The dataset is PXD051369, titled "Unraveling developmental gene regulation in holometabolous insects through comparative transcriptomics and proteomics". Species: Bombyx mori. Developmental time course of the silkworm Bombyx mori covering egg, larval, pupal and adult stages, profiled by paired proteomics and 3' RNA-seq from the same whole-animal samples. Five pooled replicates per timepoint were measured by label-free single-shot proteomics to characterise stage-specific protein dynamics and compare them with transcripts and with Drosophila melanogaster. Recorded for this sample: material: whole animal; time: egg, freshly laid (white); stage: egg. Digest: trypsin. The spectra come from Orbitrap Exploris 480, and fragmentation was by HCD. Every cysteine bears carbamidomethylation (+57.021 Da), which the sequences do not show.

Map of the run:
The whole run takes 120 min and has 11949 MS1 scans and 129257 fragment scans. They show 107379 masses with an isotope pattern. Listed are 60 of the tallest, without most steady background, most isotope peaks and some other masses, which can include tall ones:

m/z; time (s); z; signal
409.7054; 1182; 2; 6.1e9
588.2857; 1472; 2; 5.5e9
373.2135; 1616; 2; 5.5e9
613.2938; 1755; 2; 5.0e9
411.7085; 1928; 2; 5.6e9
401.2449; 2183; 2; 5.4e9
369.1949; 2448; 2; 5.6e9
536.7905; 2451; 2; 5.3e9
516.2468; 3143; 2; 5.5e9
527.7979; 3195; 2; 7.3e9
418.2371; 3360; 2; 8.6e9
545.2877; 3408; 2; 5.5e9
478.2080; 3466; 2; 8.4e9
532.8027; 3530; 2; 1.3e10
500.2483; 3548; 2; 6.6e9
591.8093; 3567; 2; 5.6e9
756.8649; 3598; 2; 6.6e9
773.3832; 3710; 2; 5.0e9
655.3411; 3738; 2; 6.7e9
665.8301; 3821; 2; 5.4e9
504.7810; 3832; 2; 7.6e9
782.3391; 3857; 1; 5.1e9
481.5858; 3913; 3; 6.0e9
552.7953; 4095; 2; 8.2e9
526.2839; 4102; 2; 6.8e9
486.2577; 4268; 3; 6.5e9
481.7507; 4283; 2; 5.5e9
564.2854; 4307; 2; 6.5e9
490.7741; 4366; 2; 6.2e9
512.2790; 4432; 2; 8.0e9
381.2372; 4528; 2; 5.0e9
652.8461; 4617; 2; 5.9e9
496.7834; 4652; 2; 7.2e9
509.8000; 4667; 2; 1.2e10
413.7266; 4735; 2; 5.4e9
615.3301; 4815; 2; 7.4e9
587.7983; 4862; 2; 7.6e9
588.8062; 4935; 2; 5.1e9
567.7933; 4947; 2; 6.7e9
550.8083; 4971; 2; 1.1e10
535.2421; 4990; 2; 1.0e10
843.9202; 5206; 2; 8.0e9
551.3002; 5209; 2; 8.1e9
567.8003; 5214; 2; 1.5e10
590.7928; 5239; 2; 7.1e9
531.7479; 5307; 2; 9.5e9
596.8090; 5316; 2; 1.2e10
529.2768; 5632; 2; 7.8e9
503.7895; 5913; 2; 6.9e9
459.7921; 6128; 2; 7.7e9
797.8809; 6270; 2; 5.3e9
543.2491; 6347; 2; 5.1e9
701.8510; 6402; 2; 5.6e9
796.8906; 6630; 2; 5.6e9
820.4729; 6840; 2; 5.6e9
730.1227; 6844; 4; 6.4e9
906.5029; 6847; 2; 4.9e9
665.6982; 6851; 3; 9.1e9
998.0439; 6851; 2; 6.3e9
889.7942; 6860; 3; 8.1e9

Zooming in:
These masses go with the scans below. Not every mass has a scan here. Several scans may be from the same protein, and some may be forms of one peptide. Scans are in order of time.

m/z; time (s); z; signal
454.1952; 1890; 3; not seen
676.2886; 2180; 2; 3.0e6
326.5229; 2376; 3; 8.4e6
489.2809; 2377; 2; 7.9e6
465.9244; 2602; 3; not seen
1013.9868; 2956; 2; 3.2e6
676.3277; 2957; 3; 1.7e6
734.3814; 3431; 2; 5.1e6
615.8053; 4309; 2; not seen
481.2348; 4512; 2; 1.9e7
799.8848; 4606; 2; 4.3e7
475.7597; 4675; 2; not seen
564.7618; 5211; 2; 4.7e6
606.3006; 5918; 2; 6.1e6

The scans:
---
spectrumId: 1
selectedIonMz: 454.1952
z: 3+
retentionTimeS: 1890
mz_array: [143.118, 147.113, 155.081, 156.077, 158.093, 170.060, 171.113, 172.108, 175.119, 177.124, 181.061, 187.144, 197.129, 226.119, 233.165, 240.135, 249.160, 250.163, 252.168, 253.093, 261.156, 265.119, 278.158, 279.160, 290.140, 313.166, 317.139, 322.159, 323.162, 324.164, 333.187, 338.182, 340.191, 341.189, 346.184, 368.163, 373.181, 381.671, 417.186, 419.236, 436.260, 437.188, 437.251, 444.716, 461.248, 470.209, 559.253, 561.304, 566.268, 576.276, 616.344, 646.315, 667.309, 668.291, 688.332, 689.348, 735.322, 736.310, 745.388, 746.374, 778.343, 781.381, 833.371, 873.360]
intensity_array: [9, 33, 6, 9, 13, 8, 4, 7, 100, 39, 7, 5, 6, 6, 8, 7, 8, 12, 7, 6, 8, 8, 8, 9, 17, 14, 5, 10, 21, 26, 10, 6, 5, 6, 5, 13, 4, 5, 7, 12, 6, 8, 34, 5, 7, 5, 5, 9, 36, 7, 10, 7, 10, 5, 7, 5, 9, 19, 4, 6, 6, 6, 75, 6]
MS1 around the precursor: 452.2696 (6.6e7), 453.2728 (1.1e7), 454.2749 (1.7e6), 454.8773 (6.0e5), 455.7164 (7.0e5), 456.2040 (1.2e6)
Rank 1: QDMLHCDQSAR (95%)
Protein: 116 kDa U5 small nuclear ribonucleoprotein component (A0A8R1WP07)
Fragment matches:
158.093: y1-NH3+
175.119: y1+
333.187: y3+
437.188: y7++
461.248: y4+
470.209: b4-H2O+
559.253: y9++
576.276: y5+
736.310: y6+
873.360: y7+

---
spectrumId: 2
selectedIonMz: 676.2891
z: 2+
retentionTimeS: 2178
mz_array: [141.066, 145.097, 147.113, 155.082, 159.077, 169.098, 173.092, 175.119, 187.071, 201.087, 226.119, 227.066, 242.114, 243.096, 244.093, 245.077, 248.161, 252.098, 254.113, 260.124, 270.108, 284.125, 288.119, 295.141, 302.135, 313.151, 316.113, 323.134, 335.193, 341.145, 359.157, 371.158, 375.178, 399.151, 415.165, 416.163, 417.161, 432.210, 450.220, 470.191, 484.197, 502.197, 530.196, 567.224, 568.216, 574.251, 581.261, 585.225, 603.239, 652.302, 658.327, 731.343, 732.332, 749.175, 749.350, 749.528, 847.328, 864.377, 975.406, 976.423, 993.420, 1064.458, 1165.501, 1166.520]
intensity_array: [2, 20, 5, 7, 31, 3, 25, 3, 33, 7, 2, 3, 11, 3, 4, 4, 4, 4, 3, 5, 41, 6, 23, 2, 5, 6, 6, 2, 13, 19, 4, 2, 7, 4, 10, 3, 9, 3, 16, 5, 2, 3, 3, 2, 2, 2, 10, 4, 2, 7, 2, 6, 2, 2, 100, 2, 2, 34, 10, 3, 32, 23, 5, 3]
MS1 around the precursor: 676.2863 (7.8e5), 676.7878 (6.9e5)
Rank 1: DATAEDPAMDSTK (99%)
Protein: Protein CDV3 homolog (A0A8R2QX23)
Fragment matches:
145.097: internal AT-CO
147.113: y1+
155.082: internal AT-H2O
159.077: a2+
169.098: internal PA
173.092: internal AT
187.071: b2+
201.087: internal AE
227.066: internal ED-H2O
245.077: internal ED
248.161: y2+
260.124: a3+
270.108: b3-H2O+
284.125: internal DPA
288.119: b3+
302.135: internal TAE
316.113: internal AED
335.193: y3+
341.145: b4-H2O+
359.157: b4+
375.178: y7++
415.165: internal DPAM
417.161: internal TAED
432.210: y4-H2O+
450.220: y4+
470.191: b5-H2O+
502.197: internal PAMDS
574.251: y11-H2O++
581.261: y5+
652.302: y6+
731.343: y7-H2O+
749.350: y7+
864.377: y8+
975.406: y9-H2O+
993.420: y9+
1064.458: y10+
1165.501: y11+

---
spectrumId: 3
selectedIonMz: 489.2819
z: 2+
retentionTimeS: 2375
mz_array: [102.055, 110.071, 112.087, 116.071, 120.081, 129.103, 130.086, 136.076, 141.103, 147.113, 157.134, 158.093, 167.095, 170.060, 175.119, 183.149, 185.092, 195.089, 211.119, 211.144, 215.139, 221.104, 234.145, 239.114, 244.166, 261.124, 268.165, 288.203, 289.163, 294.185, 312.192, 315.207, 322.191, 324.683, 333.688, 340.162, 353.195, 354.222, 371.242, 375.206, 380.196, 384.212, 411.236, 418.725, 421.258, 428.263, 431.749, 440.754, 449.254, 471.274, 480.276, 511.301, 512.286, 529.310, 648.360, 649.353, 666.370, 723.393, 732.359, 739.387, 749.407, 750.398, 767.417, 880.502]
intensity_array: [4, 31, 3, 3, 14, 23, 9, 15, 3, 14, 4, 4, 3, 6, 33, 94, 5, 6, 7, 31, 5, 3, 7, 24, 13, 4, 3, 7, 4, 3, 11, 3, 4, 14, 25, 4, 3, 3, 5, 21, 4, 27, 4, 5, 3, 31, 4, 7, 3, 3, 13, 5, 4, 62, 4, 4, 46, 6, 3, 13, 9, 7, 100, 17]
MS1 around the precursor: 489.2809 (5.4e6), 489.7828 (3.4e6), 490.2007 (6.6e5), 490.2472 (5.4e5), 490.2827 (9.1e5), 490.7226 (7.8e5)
Rank 1: PITHTGPVR (99%)
Protein: SHSP domain-containing protein (101745277, A0A8R2ARJ1)
Fragment matches:
110.071: imm H
112.087: imm R-NH3
158.093: y1-NH3+
175.119: y1+
183.149: a2+
211.119: internal TH-CO
211.144: b2+
215.139: internal IT
221.104: internal TH-H2O
239.114: internal TH
294.185: b3-H2O+
312.192: b3+
324.683: y6-H2O++
333.688: y6++
340.162: internal THT
371.242: y3+
375.206: y7-H2O++
384.212: y7++
411.236: y4-NH3+
421.258: a4+
428.263: y4+
431.749: y8-H2O++
440.754: y8++
449.254: b4+
480.276: precursor-H2O++
511.301: y5-H2O+
512.286: y5-NH3+
529.310: y5+
648.360: y6-H2O+
666.370: y6+
749.407: y7-H2O+
750.398: y7-NH3+
767.417: y7+
880.502: y8+

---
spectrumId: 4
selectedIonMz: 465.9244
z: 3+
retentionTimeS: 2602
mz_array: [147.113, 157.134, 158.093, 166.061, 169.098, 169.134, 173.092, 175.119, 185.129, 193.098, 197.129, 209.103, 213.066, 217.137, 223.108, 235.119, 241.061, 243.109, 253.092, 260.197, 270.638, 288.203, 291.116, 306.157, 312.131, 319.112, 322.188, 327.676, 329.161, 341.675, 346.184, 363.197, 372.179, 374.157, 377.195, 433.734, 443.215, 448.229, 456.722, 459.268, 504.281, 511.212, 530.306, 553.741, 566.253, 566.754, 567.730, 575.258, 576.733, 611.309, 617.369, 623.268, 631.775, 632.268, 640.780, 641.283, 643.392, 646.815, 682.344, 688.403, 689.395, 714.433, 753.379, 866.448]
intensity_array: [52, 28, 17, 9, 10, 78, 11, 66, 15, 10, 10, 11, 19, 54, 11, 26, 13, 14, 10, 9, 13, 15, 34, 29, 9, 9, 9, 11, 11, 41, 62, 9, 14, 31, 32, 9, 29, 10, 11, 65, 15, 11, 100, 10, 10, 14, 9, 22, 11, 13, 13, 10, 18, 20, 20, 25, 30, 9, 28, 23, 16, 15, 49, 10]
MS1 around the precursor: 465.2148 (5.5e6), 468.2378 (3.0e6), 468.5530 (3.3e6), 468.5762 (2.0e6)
Rank 1: PHHAPAAALALGNR (99%)
Protein: Protein CDV3 homolog (A0A8R2QX23)
Fragment matches:
157.134: internal AL-CO
158.093: y1-NH3+
169.098: internal AP
175.119: y1+
185.129: internal AL
209.103: internal HA
235.119: b2+
270.638: b5++
306.157: b6++
329.161: y3-NH3+
341.675: b7++
346.184: y3+
372.179: b3+
377.195: b8++
433.734: b9++
443.215: b4+
459.268: y4+
504.281: y11-NH3++
530.306: y5+
611.309: b6+
643.392: y6+
682.344: b7+
714.433: y7+
753.379: b8+

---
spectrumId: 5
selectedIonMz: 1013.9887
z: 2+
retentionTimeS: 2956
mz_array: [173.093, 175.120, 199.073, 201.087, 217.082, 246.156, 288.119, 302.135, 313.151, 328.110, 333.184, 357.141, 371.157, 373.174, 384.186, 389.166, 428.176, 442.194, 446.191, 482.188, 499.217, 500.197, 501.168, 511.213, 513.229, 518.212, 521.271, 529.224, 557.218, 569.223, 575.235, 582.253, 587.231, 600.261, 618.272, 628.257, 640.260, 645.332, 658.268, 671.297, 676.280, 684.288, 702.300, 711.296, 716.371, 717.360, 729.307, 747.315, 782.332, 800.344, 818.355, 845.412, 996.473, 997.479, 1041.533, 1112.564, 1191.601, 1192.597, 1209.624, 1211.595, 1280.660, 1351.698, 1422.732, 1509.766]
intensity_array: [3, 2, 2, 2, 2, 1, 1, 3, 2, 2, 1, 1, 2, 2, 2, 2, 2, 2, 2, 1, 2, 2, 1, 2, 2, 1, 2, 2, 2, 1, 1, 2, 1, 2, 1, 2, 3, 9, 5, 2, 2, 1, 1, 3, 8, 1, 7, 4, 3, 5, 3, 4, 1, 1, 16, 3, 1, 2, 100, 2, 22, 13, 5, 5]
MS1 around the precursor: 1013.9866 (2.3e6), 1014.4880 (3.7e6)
Rank 1: TAESESAAAPAPVEAPQSSAR (99%)
Protein: Protein CDV3 homolog (A0A8R2QX23)
Fragment matches:
173.093: b2+
175.120: y1+
199.073: internal ES-H2O
201.087: internal AE
217.082: internal ES
246.156: y2+
288.119: internal AES
302.135: b3+
313.151: internal PQS
371.157: b4-H2O+
384.186: internal APQS
389.166: b4+
500.197: b5-H2O+
518.212: b5+
521.271: y10++
587.231: b6-H2O+
645.332: y6+
658.268: b7-H2O+
676.280: b7+
716.371: y7+
729.307: b8-H2O+
747.315: b8+
800.344: b9-H2O+
818.355: b9+
845.412: y8+
1041.533: y10+
1112.564: y11+
1191.601: y12-H2O+
1192.597: y12-NH3+
1209.624: y12+
1280.660: y13+
1351.698: y14+
1422.732: y15+
1509.766: y16+

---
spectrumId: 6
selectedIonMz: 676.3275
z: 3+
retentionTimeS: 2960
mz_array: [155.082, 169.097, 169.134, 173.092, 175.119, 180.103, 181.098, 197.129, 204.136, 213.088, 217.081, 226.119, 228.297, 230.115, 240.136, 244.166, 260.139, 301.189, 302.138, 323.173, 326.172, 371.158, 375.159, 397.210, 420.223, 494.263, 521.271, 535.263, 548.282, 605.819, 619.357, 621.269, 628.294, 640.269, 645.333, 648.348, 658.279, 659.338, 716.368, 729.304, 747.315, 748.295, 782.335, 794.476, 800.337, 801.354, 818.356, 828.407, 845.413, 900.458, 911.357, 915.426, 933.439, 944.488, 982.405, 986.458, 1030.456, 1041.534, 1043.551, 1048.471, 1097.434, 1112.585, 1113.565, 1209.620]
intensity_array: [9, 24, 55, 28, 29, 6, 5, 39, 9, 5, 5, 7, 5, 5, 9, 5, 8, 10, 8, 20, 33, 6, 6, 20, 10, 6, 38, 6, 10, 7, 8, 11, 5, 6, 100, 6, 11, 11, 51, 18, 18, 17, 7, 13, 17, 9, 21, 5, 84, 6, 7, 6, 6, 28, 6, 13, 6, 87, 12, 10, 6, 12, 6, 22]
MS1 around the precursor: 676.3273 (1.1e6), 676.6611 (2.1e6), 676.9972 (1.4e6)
Same neutral mass as scan 5, in a different charge state and at about the same time. Recurring here: scan 5's y1+, y6+, y7+, y8+, y10+, y10++, y11+ and y12+.
Rank 1: TAESESAAAPAPVEAPQSSAR (99%)
Protein: Protein CDV3 homolog (A0A8R2QX23)
Fragment matches:
155.082: b2-H2O+
169.097: internal AP
169.134: internal PV-CO
173.092: b2+
175.119: y1+
197.129: internal PV
217.081: internal ES
226.119: internal PQ
230.115: internal SAA
240.136: internal AAP
302.138: b3+
323.173: y6++
326.172: internal PVE
371.158: b4-H2O+
397.210: internal APVE
420.223: y4+
494.263: internal PAPVE
521.271: y10++
548.282: y5+
628.294: y6-NH3+
645.333: y6+
658.279: b7-H2O+
716.368: y7+
729.304: b8-H2O+
747.315: b8+
800.337: b9-H2O+
818.356: b9+
845.413: y8+
944.488: y9+
986.458: b11+
1041.534: y10+
1112.585: y11+
1209.620: y12+

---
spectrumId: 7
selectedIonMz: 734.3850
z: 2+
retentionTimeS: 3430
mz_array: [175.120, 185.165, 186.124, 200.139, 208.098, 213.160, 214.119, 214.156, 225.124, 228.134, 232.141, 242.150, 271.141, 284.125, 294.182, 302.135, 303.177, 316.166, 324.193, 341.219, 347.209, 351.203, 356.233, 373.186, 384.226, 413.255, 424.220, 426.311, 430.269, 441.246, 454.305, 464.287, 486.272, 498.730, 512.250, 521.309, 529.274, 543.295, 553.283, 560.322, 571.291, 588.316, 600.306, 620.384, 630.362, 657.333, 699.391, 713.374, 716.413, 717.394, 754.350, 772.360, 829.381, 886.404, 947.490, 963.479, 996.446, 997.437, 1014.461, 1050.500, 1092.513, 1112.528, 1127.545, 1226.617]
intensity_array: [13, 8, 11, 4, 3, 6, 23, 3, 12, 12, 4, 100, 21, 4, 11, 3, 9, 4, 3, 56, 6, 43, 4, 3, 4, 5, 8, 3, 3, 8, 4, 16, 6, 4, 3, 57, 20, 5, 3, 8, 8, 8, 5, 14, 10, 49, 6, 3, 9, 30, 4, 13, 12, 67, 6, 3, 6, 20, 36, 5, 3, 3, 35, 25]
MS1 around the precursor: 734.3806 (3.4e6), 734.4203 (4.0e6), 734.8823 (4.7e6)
Rank 1: IQVLQGGN(deam)GAPEAGR (99%)
Protein: Protein CDV3 homolog (A0A8R2QX23)
Fragment matches:
175.120: y1+
185.165: internal VL-CO
200.139: internal QV-CO
213.160: internal VL
214.156: a2+
225.124: b2-NH3+
228.134: internal QV
232.141: y2+
242.150: b2+
303.177: y3+
324.193: b3-NH3+
341.219: b3+
426.311: a4+
454.305: b4+
498.730: y11-H2O++
512.250: y5-NH3+
529.274: y5+
600.306: y6+
657.333: y7+
754.350: y8-H2O+
772.360: y8+
829.381: y9+
886.404: y10+
996.446: y11-H2O+
997.437: y11-NH3+
1014.461: y11+
1127.545: y12+
1226.617: y13+

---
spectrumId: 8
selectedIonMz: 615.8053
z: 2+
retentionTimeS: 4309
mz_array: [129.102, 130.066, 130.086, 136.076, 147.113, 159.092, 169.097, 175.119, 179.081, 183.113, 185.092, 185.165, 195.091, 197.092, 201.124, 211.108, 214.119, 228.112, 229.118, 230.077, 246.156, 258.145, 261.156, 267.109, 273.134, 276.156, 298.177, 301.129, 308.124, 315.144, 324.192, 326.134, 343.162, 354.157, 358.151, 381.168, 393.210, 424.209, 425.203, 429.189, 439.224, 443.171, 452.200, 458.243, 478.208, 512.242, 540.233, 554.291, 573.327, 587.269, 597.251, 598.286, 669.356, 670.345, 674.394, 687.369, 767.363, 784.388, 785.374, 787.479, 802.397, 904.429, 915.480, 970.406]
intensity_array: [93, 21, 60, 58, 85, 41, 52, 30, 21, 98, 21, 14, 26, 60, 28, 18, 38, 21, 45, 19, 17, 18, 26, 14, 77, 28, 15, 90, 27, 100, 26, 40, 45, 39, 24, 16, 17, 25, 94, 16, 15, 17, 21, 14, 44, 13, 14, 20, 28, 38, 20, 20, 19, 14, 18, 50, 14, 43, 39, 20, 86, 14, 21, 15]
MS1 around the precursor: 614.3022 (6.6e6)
Rank 1: VNIDWVDQNK (40%)
Protein: Aminopeptidase (101745887, I3VR83), if the peptide is right
Fragment matches:
129.102: y1-H2O+
130.086: y1-NH3+
147.113: y1+
159.092: imm W
197.092: b2-NH3+
214.119: b2+
261.156: y2+
425.203: b4-NH3+
904.429: y7+

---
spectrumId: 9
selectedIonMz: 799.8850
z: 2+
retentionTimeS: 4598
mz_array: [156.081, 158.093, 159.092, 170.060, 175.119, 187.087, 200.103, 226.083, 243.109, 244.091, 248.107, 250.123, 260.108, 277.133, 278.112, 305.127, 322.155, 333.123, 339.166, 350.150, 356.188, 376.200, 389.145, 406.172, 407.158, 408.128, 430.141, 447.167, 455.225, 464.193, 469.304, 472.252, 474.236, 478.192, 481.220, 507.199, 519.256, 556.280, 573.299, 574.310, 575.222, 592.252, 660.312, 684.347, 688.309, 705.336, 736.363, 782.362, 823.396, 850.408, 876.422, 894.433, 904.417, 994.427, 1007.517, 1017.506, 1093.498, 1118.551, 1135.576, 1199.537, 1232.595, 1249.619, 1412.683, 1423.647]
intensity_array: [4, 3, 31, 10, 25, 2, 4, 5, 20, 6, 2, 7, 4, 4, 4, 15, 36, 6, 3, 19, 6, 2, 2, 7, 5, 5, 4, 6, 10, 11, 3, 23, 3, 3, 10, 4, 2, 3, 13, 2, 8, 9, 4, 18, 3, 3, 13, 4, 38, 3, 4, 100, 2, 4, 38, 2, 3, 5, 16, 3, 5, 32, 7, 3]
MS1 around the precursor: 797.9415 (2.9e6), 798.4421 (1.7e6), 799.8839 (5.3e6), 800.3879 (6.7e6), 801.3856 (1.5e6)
Rank 1: no reliable match

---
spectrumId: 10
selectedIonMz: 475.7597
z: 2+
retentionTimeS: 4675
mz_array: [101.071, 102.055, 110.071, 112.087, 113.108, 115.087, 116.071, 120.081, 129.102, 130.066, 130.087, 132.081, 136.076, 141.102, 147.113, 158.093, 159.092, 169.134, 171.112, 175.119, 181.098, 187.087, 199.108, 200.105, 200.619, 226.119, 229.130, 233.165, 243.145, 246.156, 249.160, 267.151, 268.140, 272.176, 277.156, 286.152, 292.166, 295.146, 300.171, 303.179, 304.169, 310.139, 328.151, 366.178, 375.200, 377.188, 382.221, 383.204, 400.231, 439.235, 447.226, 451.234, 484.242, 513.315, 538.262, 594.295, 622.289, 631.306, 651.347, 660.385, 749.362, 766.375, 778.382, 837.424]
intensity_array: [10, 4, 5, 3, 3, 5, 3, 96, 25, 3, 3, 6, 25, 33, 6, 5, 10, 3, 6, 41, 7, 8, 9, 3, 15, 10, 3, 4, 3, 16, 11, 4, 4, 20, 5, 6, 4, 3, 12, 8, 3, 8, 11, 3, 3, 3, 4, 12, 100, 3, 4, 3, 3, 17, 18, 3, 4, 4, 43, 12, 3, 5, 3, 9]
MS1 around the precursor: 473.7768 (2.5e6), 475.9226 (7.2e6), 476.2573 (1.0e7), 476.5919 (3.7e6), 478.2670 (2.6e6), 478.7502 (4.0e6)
Rank 1: LWIYEAR (99%)
Protein: 116 kDa U5 small nuclear ribonucleoprotein component (A0A8R1WP07)
Fragment matches:
102.055: imm E
112.087: imm R-NH3
136.076: imm Y
158.093: y1-NH3+
159.092: imm W
175.119: y1+
229.130: y2-NH3+
246.156: y2+
272.176: a2+
300.171: b2+
375.200: y3+
538.262: y4+
651.347: y5+
837.424: y6+

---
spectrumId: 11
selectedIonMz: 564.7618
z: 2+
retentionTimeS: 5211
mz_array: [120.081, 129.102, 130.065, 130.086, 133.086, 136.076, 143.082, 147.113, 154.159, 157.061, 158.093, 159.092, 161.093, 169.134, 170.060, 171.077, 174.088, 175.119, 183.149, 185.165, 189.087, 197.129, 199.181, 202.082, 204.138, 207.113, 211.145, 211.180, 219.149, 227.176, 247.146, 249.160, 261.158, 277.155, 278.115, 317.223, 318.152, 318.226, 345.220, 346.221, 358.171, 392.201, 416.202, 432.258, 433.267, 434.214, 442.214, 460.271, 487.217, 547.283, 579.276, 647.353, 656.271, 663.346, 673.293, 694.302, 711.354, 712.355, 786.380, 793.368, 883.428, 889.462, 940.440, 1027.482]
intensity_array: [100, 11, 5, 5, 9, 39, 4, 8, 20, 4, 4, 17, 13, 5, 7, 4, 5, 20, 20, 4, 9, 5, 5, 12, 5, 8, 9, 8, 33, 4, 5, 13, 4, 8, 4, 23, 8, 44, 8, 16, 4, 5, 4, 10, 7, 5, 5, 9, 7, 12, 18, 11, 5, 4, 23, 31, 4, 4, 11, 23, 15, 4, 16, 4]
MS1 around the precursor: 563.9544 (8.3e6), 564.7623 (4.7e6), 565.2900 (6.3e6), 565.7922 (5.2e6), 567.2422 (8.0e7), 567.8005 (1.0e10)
Rank 1: TSFVDCLMR (99%)
Protein: 116 kDa U5 small nuclear ribonucleoprotein component (A0A8R1WP07)
Fragment matches:
120.081: imm F
158.093: y1-NH3+
161.093: a2+
171.077: b2-H2O+
175.119: y1+
189.087: b2+
579.276: y4+
694.302: y5+
793.368: y6+
940.440: y7+
1027.482: y8+

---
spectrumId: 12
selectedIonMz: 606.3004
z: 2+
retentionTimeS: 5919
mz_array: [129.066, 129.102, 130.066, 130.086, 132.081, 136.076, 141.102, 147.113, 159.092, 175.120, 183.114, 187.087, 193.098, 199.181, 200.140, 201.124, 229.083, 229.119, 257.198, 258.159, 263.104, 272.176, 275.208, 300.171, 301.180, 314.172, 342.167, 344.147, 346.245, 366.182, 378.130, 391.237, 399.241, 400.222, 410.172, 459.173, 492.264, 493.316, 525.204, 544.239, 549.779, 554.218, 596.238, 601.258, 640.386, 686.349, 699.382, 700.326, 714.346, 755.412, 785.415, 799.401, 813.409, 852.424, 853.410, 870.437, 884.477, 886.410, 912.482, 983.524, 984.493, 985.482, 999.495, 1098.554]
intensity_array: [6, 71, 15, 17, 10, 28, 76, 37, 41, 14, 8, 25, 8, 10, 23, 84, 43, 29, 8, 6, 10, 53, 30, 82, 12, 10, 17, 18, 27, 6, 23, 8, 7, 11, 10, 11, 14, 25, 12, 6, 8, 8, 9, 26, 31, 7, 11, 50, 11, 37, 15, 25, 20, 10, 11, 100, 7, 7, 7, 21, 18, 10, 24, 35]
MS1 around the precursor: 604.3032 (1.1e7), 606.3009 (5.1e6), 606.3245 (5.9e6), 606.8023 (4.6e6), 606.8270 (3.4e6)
Rank 1: (ac)-ADLDDFFAKK (99%)
Protein: Protein CDV3 homolog (A0A8R2QX23)
Fragment matches:
129.102: y1-H2O+
130.086: y1-NH3+
147.113: y1+
229.083: b2+
257.198: y2-H2O+
275.208: y2+
314.172: a3+
342.167: b3+
344.147: internal DLD
346.245: y3+
366.182: internal FFA
378.130: internal DDF
410.172: internal DFF
459.173: internal DLDD
492.264: y8++
493.316: y4+
549.779: y9++
554.218: b5-H2O+
640.386: y5+
755.412: y6+
852.424: y7-H2O+
853.410: y7-NH3+
870.437: y7+
983.524: y8+
1098.554: y9+

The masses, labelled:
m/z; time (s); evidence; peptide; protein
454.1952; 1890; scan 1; QDMLHCDQSAR; 116 kDa U5 small nuclear ribonucleoprotein component (A0A8R1WP07)
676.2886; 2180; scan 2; DATAEDPAMDSTK; Protein CDV3 homolog (A0A8R2QX23)
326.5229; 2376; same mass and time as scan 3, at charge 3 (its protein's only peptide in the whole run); PITHTGPVR; SHSP domain-containing protein (A0A8R2ARJ1) (rests on one peptide)
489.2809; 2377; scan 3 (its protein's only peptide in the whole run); PITHTGPVR; SHSP domain-containing protein (A0A8R2ARJ1) (rests on one peptide)
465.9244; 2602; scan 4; PHHAPAAALALGNR; Protein CDV3 homolog (A0A8R2QX23)
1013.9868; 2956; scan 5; TAESESAAAPAPVEAPQSSAR; Protein CDV3 homolog (A0A8R2QX23)
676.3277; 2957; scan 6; TAESESAAAPAPVEAPQSSAR; Protein CDV3 homolog (A0A8R2QX23)
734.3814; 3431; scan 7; IQVLQGGN(deam)GAPEAGR; Protein CDV3 homolog (A0A8R2QX23)
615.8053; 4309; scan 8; VNIDWVDQNK (only a guess); Aminopeptidase (I3VR83), if the peptide is right
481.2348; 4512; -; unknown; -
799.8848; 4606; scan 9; unknown; -
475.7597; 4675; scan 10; LWIYEAR; 116 kDa U5 small nuclear ribonucleoprotein component (A0A8R1WP07)
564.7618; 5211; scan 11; TSFVDCLMR; 116 kDa U5 small nuclear ribonucleoprotein component (A0A8R1WP07)
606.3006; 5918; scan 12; (ac)-ADLDDFFAKK; Protein CDV3 homolog (A0A8R2QX23)

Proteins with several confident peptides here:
- Scans 1, 10 and 11: 3 peptides of 116 kDa U5 small nuclear ribonucleoprotein component (A0A8R1WP07). These scans cover residues 143-151, 470-480 and 537-543 of its 976 residues.
- Scans 2, 4, 5, 6, 7 and 12: 5 peptides of Protein CDV3 homolog (A0A8R2QX23). These scans cover residues 2-11, 79-106, 118-138 and 204-217 of its 225 residues.